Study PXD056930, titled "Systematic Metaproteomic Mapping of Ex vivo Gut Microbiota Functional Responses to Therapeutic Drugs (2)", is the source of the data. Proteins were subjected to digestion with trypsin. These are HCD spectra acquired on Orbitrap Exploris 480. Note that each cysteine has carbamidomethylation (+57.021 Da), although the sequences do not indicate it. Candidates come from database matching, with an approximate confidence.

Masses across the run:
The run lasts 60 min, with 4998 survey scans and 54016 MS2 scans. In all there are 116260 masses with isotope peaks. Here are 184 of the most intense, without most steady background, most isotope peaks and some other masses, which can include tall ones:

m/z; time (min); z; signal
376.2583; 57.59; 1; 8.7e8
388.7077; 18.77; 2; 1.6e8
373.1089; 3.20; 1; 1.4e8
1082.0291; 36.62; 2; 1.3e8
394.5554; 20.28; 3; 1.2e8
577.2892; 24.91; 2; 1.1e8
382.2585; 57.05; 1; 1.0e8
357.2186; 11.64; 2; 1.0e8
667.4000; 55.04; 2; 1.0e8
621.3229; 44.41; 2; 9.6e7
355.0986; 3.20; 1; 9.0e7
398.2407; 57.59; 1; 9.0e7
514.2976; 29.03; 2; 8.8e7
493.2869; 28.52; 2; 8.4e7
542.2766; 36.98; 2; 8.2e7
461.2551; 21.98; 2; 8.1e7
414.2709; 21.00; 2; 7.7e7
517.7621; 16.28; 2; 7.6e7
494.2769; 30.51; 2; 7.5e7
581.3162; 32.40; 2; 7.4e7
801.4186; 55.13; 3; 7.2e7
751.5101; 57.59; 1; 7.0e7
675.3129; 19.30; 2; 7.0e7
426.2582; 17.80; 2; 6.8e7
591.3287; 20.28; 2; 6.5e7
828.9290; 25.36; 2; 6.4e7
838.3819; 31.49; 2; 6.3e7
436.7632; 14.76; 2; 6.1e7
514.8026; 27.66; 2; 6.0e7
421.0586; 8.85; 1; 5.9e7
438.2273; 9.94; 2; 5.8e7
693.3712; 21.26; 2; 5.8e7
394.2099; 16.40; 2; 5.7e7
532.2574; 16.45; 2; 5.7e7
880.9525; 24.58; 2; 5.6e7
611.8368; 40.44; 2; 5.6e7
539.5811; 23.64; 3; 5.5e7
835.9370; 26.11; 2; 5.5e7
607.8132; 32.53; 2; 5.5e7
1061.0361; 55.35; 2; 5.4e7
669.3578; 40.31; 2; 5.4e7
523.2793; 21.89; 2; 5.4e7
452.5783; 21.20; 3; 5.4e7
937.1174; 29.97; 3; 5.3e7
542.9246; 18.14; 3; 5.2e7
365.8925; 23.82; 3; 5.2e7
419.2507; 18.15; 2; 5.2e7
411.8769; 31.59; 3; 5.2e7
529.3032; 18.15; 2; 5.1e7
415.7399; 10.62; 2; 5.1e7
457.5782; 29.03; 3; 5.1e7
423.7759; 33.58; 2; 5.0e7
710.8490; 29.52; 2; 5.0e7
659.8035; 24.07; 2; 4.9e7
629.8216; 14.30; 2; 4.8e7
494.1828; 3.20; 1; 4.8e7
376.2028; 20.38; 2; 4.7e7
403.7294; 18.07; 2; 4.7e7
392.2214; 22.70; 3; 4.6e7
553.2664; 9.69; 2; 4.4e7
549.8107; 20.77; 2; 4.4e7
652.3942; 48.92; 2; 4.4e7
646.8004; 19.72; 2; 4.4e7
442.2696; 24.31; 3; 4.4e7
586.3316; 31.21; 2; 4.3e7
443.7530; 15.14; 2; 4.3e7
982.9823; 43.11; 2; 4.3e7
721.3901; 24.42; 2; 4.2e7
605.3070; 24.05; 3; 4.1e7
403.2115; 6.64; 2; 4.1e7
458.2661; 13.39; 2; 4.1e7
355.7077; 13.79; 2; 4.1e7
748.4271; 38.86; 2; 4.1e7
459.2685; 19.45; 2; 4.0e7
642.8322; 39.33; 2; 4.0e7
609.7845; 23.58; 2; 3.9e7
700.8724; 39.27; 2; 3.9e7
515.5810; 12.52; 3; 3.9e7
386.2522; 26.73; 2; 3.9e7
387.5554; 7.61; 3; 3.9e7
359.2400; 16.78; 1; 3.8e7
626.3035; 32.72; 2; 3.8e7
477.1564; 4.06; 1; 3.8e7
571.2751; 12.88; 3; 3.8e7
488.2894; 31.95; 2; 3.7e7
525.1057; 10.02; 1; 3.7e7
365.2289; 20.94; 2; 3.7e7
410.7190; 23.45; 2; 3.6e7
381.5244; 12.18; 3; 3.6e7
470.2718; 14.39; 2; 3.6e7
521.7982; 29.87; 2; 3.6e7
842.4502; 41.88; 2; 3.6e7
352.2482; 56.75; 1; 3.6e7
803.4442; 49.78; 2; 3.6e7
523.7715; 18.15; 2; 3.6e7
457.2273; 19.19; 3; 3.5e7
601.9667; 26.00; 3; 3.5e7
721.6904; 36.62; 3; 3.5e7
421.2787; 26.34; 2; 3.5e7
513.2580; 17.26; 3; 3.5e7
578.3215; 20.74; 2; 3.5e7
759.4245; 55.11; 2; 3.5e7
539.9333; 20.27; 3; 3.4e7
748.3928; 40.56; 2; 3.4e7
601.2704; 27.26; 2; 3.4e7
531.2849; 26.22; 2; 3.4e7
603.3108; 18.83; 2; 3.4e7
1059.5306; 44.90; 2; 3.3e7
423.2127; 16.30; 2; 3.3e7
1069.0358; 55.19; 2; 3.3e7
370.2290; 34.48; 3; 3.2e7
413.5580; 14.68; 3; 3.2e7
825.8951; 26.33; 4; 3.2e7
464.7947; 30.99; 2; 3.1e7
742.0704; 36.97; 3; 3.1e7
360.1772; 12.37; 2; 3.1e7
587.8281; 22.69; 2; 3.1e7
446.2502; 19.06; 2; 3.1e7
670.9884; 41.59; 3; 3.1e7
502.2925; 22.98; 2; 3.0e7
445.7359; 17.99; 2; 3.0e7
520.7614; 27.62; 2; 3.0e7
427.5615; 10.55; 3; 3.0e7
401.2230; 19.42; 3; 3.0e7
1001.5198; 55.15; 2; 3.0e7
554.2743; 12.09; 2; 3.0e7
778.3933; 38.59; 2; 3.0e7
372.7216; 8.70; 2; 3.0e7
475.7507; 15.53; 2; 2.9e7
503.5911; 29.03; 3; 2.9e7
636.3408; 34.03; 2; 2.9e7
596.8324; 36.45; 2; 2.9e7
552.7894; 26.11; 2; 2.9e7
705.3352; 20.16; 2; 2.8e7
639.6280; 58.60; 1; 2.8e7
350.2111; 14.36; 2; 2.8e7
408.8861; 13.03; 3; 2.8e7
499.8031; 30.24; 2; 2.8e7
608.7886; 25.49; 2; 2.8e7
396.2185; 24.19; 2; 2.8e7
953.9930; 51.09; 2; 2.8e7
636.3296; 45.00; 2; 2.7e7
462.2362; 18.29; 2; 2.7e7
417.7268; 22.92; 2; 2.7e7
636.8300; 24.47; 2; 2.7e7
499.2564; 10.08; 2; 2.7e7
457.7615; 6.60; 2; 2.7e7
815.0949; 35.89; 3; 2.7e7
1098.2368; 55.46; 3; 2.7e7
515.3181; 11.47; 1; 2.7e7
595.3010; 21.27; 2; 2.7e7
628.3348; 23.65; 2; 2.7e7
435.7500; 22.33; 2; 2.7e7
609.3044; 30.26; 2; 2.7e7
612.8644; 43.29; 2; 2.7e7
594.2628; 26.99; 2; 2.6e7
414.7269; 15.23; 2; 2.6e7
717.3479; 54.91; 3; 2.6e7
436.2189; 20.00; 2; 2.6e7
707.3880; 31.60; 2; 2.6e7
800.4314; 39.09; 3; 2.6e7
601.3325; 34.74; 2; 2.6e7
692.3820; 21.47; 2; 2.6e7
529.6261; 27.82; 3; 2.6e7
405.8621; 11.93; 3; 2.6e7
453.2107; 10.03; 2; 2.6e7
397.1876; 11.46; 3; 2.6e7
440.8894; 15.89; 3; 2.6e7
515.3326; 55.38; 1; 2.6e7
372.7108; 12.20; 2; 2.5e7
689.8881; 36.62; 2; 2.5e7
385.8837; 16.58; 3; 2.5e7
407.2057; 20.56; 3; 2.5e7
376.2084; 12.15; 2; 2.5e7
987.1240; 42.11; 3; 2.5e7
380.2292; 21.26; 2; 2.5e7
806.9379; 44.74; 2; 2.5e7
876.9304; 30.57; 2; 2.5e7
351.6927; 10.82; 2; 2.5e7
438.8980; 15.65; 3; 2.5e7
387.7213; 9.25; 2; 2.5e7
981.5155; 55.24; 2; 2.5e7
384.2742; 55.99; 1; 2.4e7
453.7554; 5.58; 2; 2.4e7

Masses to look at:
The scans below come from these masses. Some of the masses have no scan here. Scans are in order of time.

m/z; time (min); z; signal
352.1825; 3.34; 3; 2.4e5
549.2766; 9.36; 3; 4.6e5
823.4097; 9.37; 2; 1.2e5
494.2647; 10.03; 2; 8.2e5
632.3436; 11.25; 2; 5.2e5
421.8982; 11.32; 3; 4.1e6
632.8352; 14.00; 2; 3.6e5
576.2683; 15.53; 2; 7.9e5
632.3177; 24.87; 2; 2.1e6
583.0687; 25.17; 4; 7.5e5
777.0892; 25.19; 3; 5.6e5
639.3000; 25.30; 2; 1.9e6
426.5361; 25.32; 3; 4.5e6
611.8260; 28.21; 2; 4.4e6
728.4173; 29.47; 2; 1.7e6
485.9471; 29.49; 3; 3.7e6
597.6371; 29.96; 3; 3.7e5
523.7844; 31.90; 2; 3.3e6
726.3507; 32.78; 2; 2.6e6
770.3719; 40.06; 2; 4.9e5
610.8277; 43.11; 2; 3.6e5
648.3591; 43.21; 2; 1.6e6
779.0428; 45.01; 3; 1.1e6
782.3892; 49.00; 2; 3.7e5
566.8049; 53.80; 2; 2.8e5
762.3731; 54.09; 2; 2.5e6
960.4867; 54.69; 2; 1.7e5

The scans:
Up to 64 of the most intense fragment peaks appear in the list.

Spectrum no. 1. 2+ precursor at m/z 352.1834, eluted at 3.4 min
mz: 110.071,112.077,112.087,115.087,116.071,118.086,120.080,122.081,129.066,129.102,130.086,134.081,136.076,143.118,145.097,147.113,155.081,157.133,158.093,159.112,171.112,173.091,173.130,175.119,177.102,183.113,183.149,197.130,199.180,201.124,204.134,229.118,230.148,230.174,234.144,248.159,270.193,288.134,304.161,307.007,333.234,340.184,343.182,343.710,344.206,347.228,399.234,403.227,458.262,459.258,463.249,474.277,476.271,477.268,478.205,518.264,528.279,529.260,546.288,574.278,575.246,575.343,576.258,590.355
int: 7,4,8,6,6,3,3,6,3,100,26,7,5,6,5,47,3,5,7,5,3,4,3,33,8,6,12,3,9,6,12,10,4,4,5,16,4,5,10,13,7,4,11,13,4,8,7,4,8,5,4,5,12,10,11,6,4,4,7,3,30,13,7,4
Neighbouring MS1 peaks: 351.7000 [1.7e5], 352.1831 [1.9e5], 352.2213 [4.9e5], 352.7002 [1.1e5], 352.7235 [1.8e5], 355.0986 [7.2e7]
Assigned peaks: none
Peptide call: not identified

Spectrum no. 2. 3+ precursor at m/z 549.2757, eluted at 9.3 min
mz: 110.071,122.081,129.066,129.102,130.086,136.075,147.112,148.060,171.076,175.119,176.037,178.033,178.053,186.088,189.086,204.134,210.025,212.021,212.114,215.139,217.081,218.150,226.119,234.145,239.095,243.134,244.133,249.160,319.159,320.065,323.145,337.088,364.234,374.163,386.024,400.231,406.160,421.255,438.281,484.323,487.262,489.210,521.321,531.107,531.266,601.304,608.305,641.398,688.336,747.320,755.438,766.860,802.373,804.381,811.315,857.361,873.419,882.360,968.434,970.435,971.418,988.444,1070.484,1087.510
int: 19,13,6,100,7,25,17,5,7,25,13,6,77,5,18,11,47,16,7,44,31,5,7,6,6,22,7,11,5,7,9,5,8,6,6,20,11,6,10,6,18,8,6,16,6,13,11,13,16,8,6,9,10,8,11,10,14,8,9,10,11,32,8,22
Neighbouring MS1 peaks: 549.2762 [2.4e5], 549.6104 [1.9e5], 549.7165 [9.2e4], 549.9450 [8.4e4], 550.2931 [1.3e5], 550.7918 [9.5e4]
Assigned peaks: 175.12 is y1 +R; 400.23 is y3 +PQ; 487.26 is y4 +S; 244.13 is y4(2+); 601.30 is y5 +N; 688.34 is y6 +S; 802.37 is y7 +N; 873.42 is y8 +A; 988.44 is y9 +D; 1087.51 is y10 +V; 608.31 is y11(2+) +K; 766.86 is y14(2+) +EST; 243.13 is b2 +IE; 970.44 is y9-H2O; 971.42 is y9-NH3; 1070.48 is y10-NH3; 215.14 is a2
Peptide call: IESTKVDANSNSPQR
Confidence in the match: near certain

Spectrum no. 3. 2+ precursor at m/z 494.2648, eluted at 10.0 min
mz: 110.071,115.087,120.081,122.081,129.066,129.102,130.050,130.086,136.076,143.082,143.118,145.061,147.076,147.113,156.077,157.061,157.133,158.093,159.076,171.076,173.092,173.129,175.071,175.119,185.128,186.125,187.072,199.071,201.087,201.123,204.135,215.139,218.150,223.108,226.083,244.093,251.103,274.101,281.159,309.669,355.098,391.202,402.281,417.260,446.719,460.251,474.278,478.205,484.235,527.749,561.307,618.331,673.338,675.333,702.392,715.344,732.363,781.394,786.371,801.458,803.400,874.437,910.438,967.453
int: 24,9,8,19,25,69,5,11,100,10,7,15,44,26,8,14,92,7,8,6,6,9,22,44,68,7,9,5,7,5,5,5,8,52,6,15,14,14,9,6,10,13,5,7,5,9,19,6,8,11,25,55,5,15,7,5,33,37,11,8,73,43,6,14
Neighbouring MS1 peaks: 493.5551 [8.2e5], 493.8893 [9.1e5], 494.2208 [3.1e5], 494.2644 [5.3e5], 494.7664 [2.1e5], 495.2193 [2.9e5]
Assigned peaks: 175.12 is y1 +R; 460.25 is y4 +GVE; 732.36 is y7 +GNT; 803.40 is y8 +A; 874.44 is y9 +A; 185.13 is b2 +IA; 158.09 is y1-NH3; 786.37 is y8-NH3; 157.13 is a2
Peptide call: IAAGNTGVER
Confidence in the match: near certain

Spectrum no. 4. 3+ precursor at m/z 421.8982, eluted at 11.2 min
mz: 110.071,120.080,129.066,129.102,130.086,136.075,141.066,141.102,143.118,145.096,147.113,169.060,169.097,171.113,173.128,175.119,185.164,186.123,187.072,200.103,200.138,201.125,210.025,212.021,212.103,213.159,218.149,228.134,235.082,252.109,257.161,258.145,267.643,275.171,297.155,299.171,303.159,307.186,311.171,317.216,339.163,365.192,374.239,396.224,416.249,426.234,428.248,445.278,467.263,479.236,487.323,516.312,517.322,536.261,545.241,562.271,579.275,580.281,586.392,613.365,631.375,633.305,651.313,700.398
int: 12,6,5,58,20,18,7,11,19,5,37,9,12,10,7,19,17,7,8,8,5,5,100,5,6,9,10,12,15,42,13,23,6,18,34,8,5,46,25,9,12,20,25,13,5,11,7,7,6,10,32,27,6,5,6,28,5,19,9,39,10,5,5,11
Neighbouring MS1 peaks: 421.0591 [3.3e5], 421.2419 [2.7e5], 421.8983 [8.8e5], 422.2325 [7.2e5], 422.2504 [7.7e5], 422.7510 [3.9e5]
Assigned peaks: 147.11 is y1 +K; 218.15 is y2 +A; 317.22 is y3 +V; 445.28 is y4 +Q; 516.31 is y5 +A; 613.37 is y6 +P; 307.19 is y6(2+); 252.11 is b2 +NH; 365.19 is b3 +L; 479.24 is b5 +GG; 580.28 is b6 +T; 651.31 is b7 +A; 129.10 is y1-H2O; 130.09 is y1-NH3; 200.14 is y2-H2O; 201.13 is y2-NH3; 428.25 is y4-NH3; 235.08 is b2-NH3; 562.27 is b6-H2O; 633.31 is b7-H2O; 228.13 is int. LGG; 297.16 is int. PAQ; 299.17 is int. AQV; 396.22 is int. PAQV; 467.26 is int. PAQVA; 110.07 is imm H
Peptide call: NHLGGTAPAQVAK
Confidence in the match: near certain

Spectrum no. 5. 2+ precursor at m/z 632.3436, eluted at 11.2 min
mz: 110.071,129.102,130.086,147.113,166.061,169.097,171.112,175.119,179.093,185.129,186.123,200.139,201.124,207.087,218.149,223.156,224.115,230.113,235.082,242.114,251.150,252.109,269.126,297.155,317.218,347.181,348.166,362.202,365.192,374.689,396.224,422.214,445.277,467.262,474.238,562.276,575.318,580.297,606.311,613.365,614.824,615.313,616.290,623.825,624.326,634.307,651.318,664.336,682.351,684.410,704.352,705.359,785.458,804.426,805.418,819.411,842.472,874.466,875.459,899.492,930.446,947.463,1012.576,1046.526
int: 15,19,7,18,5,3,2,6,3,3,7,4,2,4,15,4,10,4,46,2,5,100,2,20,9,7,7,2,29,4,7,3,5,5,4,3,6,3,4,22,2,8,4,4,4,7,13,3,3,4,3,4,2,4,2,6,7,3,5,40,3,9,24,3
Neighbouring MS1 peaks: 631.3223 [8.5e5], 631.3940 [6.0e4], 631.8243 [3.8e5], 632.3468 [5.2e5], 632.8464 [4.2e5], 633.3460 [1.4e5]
The same neutral mass as scan 4, at another charge and at about the same time. Recurring here: scan 4's b2, b3, b7, y1, y2, y3, y4 and y6.
Assigned peaks: 147.11 is y1 +K; 218.15 is y2 +A; 317.22 is y3 +V; 445.28 is y4 +Q; 613.37 is y6 +PA; 684.41 is y7 +A; 785.46 is y8 +T; 842.47 is y9 +G; 899.49 is y10 +G; 1012.58 is y11 +L; 575.32 is y12(2+) +H; 252.11 is b2 +NH; 365.19 is b3 +L; 422.21 is b4 +G; 651.32 is b7 +GTA; 374.69 is b8(2+) +P; 819.41 is b9 +A; 947.46 is b10 +Q; 474.24 is b10(2+); 1046.53 is b11 +V; 129.10 is y1-H2O; 130.09 is y1-NH3; 200.14 is y2-H2O; 201.12 is y2-NH3; 235.08 is b2-NH3; 347.18 is b3-H2O; 348.17 is b3-NH3; 562.28 is b6-H2O; 930.45 is b10-NH3; 224.12 is a2; 623.83 is precursor-NH3(2+); 169.10 is int. AP; 171.11 is int. LG; 223.16 is int. HL-CO; 230.11 is int. GTA; 251.15 is int. HL; 297.16 is int. PAQ; 396.22 is int. PAQV; 467.26 is int. PAQVA; 110.07 is imm H; 624.33 is precursor-NH3(2+)+i
Peptide call: NHLGGTAPAQVAK
Confidence in the match: near certain

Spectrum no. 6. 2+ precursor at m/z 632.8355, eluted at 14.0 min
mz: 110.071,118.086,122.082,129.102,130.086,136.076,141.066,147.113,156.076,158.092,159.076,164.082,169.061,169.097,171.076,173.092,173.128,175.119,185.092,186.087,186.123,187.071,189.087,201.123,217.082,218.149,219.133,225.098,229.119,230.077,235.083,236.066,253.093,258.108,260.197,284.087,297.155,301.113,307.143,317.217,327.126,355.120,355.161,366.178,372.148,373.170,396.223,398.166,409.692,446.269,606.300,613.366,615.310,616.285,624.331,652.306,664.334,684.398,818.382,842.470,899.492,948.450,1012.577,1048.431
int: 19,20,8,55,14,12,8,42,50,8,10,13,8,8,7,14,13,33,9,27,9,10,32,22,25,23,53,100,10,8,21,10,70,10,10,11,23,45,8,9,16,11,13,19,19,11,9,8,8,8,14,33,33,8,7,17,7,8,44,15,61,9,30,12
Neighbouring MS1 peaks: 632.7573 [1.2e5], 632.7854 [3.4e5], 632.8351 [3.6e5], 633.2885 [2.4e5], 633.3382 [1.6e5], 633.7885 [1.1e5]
Relative to scan 4, the neutral mass is about 0.98 Da heavier. Shared peaks include that scan's y1, y2, y3 and y6. Shifted by that mass: that scan's b2 to 253.09, b3 to 366.18, b7 to 652.31.
Assigned peaks: 147.11 is y1 +K; 218.15 is y2 +A; 317.22 is y3 +V; 613.37 is y6 +PAQ; 684.40 is y7 +A; 842.47 is y9 +GT; 899.49 is y10 +G; 1012.58 is y11 +L; 253.09 is b2 +N[+0.9840]H; 366.18 is b3 +L; 652.31 is b7; 948.45 is b10 +PAQ; 129.10 is y1-H2O; 130.09 is y1-NH3; 201.12 is y2-NH3; 235.08 is b2-H2O; 236.07 is b2-NH3; 225.10 is a2; 141.07 is int. GT-H2O; 159.08 is int. GT; 169.10 is int. AP; 173.09 is int. TA; 297.16 is int. PAQ; 396.22 is int. PAQV; 110.07 is imm H
Peptide call: N[+0.9840]HLGGTAPAQVAK
Confidence in the match: near certain

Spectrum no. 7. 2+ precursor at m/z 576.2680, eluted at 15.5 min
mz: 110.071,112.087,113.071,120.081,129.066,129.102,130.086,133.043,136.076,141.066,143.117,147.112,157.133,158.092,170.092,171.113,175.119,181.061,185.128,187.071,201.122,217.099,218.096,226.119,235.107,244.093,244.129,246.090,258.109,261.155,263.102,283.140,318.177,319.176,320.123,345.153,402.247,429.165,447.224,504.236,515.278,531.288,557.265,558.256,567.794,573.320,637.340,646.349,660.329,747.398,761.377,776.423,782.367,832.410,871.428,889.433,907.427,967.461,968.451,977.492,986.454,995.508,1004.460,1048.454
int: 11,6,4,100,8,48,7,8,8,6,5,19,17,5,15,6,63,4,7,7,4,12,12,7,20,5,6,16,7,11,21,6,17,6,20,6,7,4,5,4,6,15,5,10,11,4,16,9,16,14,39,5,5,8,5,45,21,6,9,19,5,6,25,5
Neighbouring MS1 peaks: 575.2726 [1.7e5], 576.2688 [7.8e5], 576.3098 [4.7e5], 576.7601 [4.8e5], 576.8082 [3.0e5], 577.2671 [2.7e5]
Assigned peaks: 175.12 is y1 +R; 402.25 is y3 +QV; 531.29 is y4 +E; 660.33 is y5 +E; 761.38 is y6 +T; 832.41 is y7 +A; 889.43 is y8 +G; 1004.46 is y9 +D; 263.10 is b2 +FD; 320.12 is b3 +G; 158.09 is y1-NH3; 871.43 is y8-H2O; 986.45 is y9-H2O; 235.11 is a2; 129.07 is int. GA; 244.09 is int. DGA; 258.11 is int. EQ; 112.09 is imm R-NH3; 120.08 is imm F
Peptide call: FDGATEEQVR
Confidence in the match: near certain

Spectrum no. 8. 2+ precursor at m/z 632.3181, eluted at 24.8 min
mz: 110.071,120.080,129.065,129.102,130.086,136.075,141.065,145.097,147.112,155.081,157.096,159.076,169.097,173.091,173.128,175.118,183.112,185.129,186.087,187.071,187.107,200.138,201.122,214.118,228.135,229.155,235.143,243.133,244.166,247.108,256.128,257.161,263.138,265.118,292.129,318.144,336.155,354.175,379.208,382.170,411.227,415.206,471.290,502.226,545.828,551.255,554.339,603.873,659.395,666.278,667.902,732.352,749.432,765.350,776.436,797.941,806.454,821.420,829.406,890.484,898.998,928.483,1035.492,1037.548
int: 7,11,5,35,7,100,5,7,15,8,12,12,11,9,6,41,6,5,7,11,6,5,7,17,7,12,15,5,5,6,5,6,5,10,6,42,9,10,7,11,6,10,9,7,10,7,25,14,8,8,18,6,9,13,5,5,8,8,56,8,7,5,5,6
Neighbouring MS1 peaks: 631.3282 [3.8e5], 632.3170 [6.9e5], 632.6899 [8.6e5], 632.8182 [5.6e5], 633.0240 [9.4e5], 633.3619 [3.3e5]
Assigned peaks: 147.11 is y1 +K; 732.35 is y6; 829.41 is y7 +P; 415.21 is y7(2+); 173.09 is b2 +AT; 336.16 is b3 +Y; 129.10 is y1-H2O; 130.09 is y1-NH3; 155.08 is b2-H2O; 318.14 is b3-H2O; 145.10 is a2; 256.13 is int. PGT; 136.08 is imm Y
Peptide call: ATYVPGTYTYK
Confidence in the match: near certain

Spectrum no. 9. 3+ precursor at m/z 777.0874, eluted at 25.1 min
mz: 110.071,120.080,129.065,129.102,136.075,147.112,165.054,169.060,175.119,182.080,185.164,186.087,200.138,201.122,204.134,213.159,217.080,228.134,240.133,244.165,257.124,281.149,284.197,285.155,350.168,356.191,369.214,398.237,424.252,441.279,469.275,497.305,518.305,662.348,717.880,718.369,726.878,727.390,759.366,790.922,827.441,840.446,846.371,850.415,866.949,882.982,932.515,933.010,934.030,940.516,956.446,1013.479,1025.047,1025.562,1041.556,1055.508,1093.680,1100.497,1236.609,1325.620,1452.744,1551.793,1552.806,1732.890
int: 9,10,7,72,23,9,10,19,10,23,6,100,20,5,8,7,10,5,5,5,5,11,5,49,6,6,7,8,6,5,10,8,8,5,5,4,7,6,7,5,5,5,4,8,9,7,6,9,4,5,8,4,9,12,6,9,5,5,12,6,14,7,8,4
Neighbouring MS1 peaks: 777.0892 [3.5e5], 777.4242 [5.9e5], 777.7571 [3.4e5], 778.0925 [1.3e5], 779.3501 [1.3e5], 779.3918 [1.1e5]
Assigned peaks: 182.08 is y1 +Y; 281.15 is y2 +V; 1732.89 is y15; 866.95 is y15(2+); 186.09 is b2 +GQ; 285.16 is b3 +V; 398.24 is b4 +L; 469.28 is b5 +A; 1093.68 is b11; 1025.05 is b19(2+); 169.06 is b2-NH3; 441.28 is a5; 185.16 is int. VL-CO; 200.14 is int. AK; 213.16 is int. VL; 217.08 is int. ES; 228.13 is int. QV; 284.20 is int. VLA; 369.21 is int. PGTI; 497.31 is int. PGTIK; 110.07 is imm H; 120.08 is imm F; 136.08 is imm Y
Peptide call: GQVLAKPGTIKPHTKFESEVY
Confidence in the match: very likely

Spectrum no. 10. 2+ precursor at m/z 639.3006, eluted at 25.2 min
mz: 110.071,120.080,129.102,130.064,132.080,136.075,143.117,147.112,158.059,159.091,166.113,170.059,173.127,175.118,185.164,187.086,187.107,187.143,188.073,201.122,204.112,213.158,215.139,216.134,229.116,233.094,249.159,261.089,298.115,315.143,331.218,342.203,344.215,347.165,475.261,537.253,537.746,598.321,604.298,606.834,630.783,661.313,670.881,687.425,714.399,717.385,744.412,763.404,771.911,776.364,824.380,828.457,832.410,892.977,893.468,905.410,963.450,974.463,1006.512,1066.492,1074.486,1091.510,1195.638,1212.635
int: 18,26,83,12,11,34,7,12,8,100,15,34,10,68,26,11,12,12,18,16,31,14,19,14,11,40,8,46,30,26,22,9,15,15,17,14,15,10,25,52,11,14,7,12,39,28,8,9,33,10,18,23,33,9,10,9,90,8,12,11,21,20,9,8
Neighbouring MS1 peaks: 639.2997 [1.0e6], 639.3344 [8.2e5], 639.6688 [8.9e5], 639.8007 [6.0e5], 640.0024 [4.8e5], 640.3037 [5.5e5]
Assigned peaks: 175.12 is y1 +R; 347.17 is y3 +GD; 475.26 is y4 +K; 604.30 is y5 +E; 717.39 is y6 +I; 832.41 is y7 +D; 963.45 is y8 +M; 1091.51 is y9 +Q; 315.14 is b2 +WQ; 1074.49 is y9-NH3; 537.25 is y9-H2O(2+); 537.75 is y9-NH3(2+); 298.12 is b2-NH3; 630.78 is precursor-NH3(2+); 159.09 is imm W
Peptide call: WQMDIEKGDR
Confidence in the match: near certain

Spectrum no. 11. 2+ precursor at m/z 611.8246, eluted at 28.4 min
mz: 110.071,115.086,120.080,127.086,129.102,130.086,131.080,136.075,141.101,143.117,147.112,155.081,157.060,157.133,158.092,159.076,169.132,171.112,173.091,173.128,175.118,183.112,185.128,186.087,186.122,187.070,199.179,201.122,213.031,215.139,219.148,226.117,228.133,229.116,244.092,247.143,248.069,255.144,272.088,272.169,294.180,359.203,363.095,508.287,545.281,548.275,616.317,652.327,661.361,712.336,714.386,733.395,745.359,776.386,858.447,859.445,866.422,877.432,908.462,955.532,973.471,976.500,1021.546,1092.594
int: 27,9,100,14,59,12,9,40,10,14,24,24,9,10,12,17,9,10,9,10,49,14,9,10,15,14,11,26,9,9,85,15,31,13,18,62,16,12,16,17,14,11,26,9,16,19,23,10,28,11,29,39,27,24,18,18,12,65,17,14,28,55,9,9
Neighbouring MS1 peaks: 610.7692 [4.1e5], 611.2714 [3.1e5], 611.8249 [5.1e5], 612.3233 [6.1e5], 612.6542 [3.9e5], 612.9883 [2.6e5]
Assigned peaks: 175.12 is y1 +R; 548.28 is y5; 661.36 is y6 +I; 776.39 is y7 +D; 877.43 is y8 +T; 976.50 is y9 +V; 247.14 is b2 +VF; 158.09 is y1-NH3; 219.15 is a2; 120.08 is imm F
Peptide call: VFVTDITNASR
Confidence in the match: near certain

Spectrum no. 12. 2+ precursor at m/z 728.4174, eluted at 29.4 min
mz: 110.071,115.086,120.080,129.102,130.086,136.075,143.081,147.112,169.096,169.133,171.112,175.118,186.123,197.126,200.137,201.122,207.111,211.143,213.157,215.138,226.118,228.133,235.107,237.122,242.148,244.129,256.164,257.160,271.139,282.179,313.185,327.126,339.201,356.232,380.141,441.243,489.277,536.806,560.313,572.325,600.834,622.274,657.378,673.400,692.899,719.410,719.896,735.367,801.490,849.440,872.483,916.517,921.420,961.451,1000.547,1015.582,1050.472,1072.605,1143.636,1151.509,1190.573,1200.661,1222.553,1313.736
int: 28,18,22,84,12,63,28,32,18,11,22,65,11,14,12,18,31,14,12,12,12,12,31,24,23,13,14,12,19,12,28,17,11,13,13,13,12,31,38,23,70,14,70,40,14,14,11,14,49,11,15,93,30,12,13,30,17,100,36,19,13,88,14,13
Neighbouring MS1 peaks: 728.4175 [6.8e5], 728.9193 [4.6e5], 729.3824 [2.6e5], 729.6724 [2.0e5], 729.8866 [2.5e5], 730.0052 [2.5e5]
Assigned peaks: 175.12 is y1 +R; 489.28 is y4 +NTV; 560.31 is y5 +A; 673.40 is y6 +L; 801.49 is y7 +K; 916.52 is y8 +D; 1015.58 is y9 +V; 1072.61 is y10 +G; 536.81 is y10(2+); 1143.64 is y11 +A; 572.33 is y11(2+); 1200.66 is y12 +G; 600.83 is y12(2+); 1313.74 is y13 +L; 657.38 is y13(2+); 692.90 is y14(2+) +A; 143.08 is b2 +AA; 256.16 is b3 +L; 313.19 is b4 +G; 441.24 is b6 +AG; 257.16 is y2-NH3; 115.09 is a2; 719.41 is precursor-H2O(2+); 719.90 is precursor-NH3(2+); 171.11 is int. LG; 201.12 is int. TV; 228.13 is int. AGV; 242.15 is int. ALG; 244.13 is int. DK
Peptide call: AALGAGVDKLANTVR
Confidence in the match: near certain
Apparently also in the isolation window: AYATEGEICGVMR (2+, m/z 728.83): 235.11 is b2; 622.27 is y5; 921.42 is y8; 1050.47 is y9; 1151.51 is y10; 1222.55 is y11

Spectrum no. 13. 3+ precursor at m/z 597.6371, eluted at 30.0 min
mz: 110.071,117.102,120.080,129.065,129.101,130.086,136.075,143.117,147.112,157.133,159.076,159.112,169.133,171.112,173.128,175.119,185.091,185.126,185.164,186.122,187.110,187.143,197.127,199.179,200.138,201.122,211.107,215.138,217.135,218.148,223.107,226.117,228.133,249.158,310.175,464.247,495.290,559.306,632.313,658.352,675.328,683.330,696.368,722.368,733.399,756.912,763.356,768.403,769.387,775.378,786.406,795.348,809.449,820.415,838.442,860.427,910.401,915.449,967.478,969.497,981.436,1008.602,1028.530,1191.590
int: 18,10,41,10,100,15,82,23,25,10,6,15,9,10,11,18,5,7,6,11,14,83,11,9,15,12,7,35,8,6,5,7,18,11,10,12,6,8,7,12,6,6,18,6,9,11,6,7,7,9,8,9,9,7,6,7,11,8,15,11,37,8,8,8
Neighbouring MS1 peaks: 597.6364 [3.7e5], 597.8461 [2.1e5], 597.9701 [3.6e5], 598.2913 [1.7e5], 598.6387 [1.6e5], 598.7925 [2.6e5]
Assigned peaks: 147.11 is y1 +K; 310.18 is y2 +Y; 495.29 is y4 +GK; 658.35 is y5 +Y; 786.41 is y6 +Q; 915.45 is y7 +E; 1028.53 is y8 +L; 1191.59 is y9 +Y; 775.38 is y12(2+) +DDK; 860.43 is y14(2+) +GI; 129.07 is b2 +AG; 763.36 is b7; 129.10 is y1-H2O; 130.09 is y1-NH3; 769.39 is y6-NH3; 136.08 is imm Y
Peptide call: AGIDDKYLEQYGKYK
Confidence in the match: near certain

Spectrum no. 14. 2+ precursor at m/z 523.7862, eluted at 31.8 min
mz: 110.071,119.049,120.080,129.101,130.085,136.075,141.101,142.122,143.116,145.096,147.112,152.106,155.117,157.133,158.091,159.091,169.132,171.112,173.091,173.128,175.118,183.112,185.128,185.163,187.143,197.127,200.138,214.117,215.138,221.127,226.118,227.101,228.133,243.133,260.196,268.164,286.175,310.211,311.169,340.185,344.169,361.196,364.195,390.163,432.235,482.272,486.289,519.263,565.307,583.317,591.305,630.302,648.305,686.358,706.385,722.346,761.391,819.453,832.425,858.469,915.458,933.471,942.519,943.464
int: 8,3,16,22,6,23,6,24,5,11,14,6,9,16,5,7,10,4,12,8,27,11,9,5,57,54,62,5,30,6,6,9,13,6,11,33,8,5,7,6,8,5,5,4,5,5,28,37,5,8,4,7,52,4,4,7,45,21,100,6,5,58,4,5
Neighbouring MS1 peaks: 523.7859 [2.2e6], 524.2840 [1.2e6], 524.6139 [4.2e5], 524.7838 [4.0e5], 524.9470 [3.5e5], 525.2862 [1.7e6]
Assigned peaks: 175.12 is y1 +R; 361.20 is y2 +W; 432.24 is y3 +A; 519.26 is y4 +S; 648.31 is y5 +E; 761.39 is y6 +L; 832.43 is y7 +A; 933.47 is y8 +T; 215.14 is b2 +IT; 286.18 is b3 +A; 158.09 is y1-NH3; 344.17 is y2-NH3; 630.30 is y5-H2O; 915.46 is y8-H2O; 197.13 is b2-H2O; 268.16 is b3-H2O; 187.14 is a2; 145.10 is int. TA-CO; 157.13 is int. AL-CO; 173.09 is int. TA; 185.13 is int. AL; 243.13 is int. LE; 159.09 is imm W
Peptide call: ITALESAWR
Confidence in the match: near certain

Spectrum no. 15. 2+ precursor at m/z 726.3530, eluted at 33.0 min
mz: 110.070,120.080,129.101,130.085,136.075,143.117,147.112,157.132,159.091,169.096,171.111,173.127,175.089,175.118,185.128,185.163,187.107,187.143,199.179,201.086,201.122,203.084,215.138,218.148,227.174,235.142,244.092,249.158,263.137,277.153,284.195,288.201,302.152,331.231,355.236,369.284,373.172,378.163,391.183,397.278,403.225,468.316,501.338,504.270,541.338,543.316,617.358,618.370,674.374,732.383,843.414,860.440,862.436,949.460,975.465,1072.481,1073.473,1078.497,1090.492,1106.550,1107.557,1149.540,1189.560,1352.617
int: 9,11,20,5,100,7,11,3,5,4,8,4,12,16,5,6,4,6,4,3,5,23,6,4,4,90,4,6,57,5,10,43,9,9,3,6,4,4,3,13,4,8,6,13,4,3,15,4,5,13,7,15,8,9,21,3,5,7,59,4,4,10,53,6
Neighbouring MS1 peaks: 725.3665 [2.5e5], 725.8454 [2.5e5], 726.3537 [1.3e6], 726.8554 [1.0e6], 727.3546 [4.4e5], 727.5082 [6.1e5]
Assigned peaks: 175.12 is y1 +R; 288.20 is y2 +L; 403.23 is y3 +D; 504.27 is y4 +T; 617.36 is y5 +L; 732.38 is y6 +D; 860.44 is y7 +Q; 975.47 is y8 +D; 1090.49 is y9 +D; 1189.56 is y10 +V; 1352.62 is y11 +Y; 263.14 is b2 +VY; 843.41 is y7-NH3; 1072.48 is y9-H2O; 1073.47 is y9-NH3; 235.14 is a2; 187.14 is int. LT-CO; 215.14 is int. LT; 244.09 is int. DQ; 378.16 is int. YVD; 136.08 is imm Y
Peptide call: VYVDDQDLTDLR
Confidence in the match: near certain

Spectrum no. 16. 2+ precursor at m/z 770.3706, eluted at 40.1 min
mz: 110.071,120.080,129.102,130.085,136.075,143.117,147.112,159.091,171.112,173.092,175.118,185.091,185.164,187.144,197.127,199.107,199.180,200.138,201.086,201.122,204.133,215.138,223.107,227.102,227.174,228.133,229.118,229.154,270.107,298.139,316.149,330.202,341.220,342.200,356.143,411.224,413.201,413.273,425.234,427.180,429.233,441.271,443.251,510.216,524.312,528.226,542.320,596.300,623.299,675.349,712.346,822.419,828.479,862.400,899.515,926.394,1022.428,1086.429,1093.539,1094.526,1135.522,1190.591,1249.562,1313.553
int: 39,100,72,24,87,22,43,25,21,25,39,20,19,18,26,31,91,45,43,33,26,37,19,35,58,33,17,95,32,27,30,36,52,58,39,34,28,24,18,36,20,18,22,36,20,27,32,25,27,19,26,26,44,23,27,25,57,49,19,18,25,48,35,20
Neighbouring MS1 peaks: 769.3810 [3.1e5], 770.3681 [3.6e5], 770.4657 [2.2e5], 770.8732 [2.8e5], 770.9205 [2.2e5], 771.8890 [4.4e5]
Assigned peaks: 175.12 is y1 +R; 926.39 is y8; 1086.43 is y9 +C; 1313.55 is y11 +NI; 227.17 is b2 +II; 341.22 is b3 +N; 862.40 is y8-CH4SO; 1022.43 is y9-CH4SO; 1135.52 is y10-CH4SO; 1249.56 is y11-CH4SO; 199.18 is a2
Peptide call: IINICSM[+15.9949]MSELGR
Confidence in the match: toss-up
Runners-up: IINICSMM[+15.9949]SELGR, toss-up
Localization is not certain.
Apparently also in the isolation window: EAFPGDVFYLHSR (2+, m/z 769.38): 201.09 is b2; 675.35 is y5; 822.42 is y6; 1093.54 is y9; 1190.59 is y10

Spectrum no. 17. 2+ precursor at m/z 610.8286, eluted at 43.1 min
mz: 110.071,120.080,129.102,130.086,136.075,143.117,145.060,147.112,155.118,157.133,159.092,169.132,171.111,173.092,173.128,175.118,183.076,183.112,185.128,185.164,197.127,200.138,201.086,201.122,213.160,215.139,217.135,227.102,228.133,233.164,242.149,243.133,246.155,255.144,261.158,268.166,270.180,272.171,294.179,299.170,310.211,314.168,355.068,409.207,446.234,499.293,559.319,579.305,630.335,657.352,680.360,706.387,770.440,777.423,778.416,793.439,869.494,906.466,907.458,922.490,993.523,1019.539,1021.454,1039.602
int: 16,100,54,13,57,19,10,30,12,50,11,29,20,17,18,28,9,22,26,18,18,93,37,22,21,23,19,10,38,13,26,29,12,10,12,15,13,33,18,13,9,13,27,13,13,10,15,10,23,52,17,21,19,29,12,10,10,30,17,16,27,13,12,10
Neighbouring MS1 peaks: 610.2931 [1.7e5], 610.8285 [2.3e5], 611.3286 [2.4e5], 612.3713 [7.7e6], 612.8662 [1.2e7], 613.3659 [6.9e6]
Assigned peaks: none
Peptide call: no peptide assigned

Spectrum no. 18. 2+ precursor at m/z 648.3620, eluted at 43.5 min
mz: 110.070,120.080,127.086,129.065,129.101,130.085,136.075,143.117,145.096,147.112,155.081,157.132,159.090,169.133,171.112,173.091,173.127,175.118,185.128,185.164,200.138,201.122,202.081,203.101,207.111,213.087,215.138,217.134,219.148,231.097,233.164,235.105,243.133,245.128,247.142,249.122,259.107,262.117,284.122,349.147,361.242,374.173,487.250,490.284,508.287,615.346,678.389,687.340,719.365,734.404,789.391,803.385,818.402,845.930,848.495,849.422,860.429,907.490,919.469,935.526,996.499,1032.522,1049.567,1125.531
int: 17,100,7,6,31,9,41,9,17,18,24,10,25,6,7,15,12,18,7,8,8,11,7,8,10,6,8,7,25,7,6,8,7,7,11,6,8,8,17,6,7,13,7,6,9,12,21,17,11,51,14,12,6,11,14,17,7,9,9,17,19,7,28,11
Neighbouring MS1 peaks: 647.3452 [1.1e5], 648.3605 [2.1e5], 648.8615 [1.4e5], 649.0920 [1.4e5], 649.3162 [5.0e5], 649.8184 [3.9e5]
Assigned peaks: 175.12 is y1 +R; 508.29 is y4 +SVF; 678.39 is y6 +GI; 848.50 is y8 +GL; 935.53 is y9 +S; 1049.57 is y10 +N; 247.14 is b2 +VF; 219.15 is a2; 349.15 is int. FNS; 120.08 is imm F
Peptide call: VFNSGLGISVFR
Confidence in the match: near certain
Apparently also in the isolation window: ATEFDPFELTK (2+, m/z 649.32): 147.11 is y1; 173.09 is b2; 361.24 is y3; 490.28 is y4; 734.40 is y6; 996.50 is y8; 1125.53 is y9

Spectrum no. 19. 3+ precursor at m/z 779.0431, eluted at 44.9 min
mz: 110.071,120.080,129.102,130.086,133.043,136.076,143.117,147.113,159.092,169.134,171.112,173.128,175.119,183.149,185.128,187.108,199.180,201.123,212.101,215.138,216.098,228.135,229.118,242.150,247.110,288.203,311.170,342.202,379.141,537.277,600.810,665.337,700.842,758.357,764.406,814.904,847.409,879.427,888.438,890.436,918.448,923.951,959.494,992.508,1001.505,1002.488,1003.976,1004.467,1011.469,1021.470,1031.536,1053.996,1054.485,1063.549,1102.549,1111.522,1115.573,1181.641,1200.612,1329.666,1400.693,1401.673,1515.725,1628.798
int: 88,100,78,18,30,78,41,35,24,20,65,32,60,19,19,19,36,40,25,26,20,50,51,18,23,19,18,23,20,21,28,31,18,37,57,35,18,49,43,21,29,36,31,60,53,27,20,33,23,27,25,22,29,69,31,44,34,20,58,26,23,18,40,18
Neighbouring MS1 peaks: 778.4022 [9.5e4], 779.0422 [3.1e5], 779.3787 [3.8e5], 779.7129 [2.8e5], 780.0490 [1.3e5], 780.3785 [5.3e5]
Assigned peaks: 175.12 is y1 +R; 537.28 is y4 +YAQ; 665.34 is y5 +Q; 764.41 is y6 +V; 879.43 is y7 +D; 992.51 is y8 +L; 1063.55 is y9 +A; 1200.61 is y10 +H; 600.81 is y10(2+); 1329.67 is y11 +E; 1400.69 is y12 +A; 700.84 is y12(2+); 1515.73 is y13 +D; 758.36 is y13(2+); 1628.80 is y14 +I; 814.90 is y14(2+); 888.44 is y15(2+) +F; 923.95 is y16(2+) +A; 1003.98 is y17(2+) +C; 1054.49 is y18(2+) +T; 1111.52 is y20(2+) +GG; 171.11 is b2 +IG; 228.14 is b3 +G; 311.17 is b4-H2O; 143.12 is a2; 185.13 is int. AL; 201.12 is int. ID-CO; 216.10 is int. GGT; 229.12 is int. ID; 379.14 is int. CAF; 110.07 is imm H; 120.08 is imm F; 133.04 is imm C(cam); 136.08 is imm Y
Peptide call: IGGTCAFIDAEHALDVQYAQR
Confidence in the match: near certain

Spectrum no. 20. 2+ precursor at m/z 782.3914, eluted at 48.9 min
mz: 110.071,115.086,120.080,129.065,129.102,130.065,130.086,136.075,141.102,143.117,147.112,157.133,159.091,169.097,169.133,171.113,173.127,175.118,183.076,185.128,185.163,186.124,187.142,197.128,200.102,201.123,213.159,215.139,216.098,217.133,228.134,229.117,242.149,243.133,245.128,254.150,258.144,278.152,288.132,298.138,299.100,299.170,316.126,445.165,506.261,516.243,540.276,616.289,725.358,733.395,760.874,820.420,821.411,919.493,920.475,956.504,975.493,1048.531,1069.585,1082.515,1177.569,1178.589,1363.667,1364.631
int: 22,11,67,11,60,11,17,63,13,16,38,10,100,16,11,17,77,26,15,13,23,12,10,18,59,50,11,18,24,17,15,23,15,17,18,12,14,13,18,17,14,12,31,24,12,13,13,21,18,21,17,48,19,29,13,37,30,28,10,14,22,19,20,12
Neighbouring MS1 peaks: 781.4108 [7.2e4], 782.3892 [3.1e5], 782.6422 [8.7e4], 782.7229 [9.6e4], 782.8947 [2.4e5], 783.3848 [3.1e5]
Assigned peaks: 147.11 is y1 +K; 278.15 is y2 +M; 506.26 is y4 +DI; 733.40 is y7 +GGL; 820.42 is y8 +S; 919.49 is y9 +V; 1048.53 is y10 +E; 1177.57 is y11 +E; 1363.67 is y12 +W; 201.12 is b2 +TV; 516.24 is b4 +WE; 129.10 is y1-H2O; 130.09 is y1-NH3; 173.13 is a2; 228.13 is int. GGL; 159.09 is imm W
Peptide call: TVWEEVSGGLDIMK
Confidence in the match: near certain

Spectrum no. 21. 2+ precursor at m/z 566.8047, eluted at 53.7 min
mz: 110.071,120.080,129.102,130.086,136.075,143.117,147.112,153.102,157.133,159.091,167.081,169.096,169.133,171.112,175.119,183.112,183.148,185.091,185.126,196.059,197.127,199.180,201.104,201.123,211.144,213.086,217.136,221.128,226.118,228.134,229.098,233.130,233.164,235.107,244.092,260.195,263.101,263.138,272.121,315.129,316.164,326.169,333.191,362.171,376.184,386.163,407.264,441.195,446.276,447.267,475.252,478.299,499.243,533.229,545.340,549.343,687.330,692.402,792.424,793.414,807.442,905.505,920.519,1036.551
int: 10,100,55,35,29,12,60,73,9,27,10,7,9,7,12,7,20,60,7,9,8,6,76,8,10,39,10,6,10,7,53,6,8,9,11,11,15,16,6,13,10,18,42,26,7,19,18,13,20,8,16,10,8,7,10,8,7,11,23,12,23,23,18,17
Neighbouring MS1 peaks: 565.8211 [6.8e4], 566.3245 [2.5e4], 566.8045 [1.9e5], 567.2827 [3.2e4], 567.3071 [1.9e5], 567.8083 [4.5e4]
Assigned peaks: 147.11 is y1 +K; 333.19 is y2 +W; 446.28 is y3 +L; 545.34 is y4 +V; 692.40 is y5 +F; 807.44 is y6 +D; 920.52 is y7 +L; 213.09 is b2 +DP; 326.17 is b3 +L; 441.20 is b4 +D; 687.33 is b6 +FV; 129.10 is y1-H2O; 130.09 is y1-NH3; 316.16 is y2-NH3; 185.09 is a2; 362.17 is int. DFV; 376.18 is int. LDF; 475.25 is int. LDFV; 120.08 is imm F; 159.09 is imm W
Peptide call: DPLDFVLWK
Confidence in the match: near certain

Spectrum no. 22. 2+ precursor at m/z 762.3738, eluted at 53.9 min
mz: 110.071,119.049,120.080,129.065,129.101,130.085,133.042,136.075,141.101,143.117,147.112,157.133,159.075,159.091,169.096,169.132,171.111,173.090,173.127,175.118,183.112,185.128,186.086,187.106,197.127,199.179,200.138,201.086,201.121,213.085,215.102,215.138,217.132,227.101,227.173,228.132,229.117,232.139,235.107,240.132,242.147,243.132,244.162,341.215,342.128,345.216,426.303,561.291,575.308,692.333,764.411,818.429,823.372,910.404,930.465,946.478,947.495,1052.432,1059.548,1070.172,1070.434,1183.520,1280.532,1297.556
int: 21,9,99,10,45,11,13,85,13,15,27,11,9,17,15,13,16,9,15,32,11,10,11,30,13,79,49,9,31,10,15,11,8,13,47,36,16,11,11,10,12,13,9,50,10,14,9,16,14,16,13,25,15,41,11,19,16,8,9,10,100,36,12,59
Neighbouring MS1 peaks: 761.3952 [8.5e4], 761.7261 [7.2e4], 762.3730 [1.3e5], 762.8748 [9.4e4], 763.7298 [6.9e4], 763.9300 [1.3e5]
Assigned peaks: 175.12 is y1 +R; 232.14 is y2 +G; 561.29 is y5 +SEL; 692.33 is y6 +M; 823.37 is y7 +M; 910.40 is y8 +S; 1070.43 is y9 +C; 1183.52 is y10 +I; 1297.56 is y11 +N; 227.17 is b2 +II; 341.22 is b3 +N; 1052.43 is y9-H2O; 1280.53 is y11-NH3; 199.18 is a2; 133.04 is imm C(cam)
Peptide call: IINICSMMSELGR
Confidence in the match: near certain

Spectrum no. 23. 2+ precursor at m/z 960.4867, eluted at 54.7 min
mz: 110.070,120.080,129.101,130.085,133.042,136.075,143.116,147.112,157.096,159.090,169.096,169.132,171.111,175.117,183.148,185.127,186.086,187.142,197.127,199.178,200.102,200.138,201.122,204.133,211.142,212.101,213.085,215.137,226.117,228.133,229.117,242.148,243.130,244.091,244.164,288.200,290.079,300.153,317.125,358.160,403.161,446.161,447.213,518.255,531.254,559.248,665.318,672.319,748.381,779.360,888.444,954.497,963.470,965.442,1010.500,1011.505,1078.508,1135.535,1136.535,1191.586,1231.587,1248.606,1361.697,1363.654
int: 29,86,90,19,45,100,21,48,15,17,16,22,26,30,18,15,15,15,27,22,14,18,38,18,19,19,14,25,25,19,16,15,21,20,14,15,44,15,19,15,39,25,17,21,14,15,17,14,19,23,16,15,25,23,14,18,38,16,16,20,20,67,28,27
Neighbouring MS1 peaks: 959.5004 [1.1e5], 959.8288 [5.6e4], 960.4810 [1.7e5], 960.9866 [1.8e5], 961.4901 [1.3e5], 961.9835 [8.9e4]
Assigned peaks: 147.11 is y1 +K; 204.13 is y2 +G; 447.21 is y4 +NE; 518.26 is y5 +A; 665.32 is y6 +F; 779.36 is y7 +N; 963.47 is y9 +AL; 1078.51 is y10 +D; 1191.59 is y11 +L; 1248.61 is y12 +G; 1361.70 is y13 +L; 157.10 is b2 +GV; 317.13 is b3 +C; 446.16 is b4 +E; 559.25 is b5 +L; 130.09 is y1-NH3; 1231.59 is y12-NH3; 1010.50 is b10-H2O; 129.10 is a2; 531.25 is a5; 300.15 is int. LDA; 403.16 is int. CEL; 120.08 is imm F; 133.04 is imm C(cam)
Peptide call: GVCELLGLDALNFANEGK
Confidence in the match: very likely

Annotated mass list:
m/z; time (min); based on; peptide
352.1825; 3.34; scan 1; not assigned
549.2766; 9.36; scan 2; IESTKVDANSNSPQR
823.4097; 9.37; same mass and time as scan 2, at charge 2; IESTKVDANSNSPQR
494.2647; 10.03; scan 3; IAAGNTGVER
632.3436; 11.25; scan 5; NHLGGTAPAQVAK
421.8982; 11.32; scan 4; NHLGGTAPAQVAK
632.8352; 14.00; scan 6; N[+0.9840]HLGGTAPAQVAK
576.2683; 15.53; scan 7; FDGATEEQVR
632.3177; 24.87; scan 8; ATYVPGTYTYK
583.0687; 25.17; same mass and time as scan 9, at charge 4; GQVLAKPGTIKPHTKFESEVY
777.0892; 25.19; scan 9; GQVLAKPGTIKPHTKFESEVY
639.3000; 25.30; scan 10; WQMDIEKGDR
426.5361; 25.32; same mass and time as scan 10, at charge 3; WQMDIEKGDR
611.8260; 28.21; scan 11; VFVTDITNASR
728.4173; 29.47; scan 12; AALGAGVDKLANTVR
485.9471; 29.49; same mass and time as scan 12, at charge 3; AALGAGVDKLANTVR
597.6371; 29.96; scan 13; AGIDDKYLEQYGKYK
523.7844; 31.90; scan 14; ITALESAWR
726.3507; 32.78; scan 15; VYVDDQDLTDLR
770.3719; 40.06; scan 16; IINICSM[+15.9949]MSELGR (site uncertain)
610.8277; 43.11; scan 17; not assigned
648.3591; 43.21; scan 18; VFNSGLGISVFR
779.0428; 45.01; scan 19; IGGTCAFIDAEHALDVQYAQR
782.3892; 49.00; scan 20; TVWEEVSGGLDIMK
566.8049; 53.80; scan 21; DPLDFVLWK
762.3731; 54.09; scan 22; IINICSMMSELGR
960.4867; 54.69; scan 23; GVCELLGLDALNFANEGK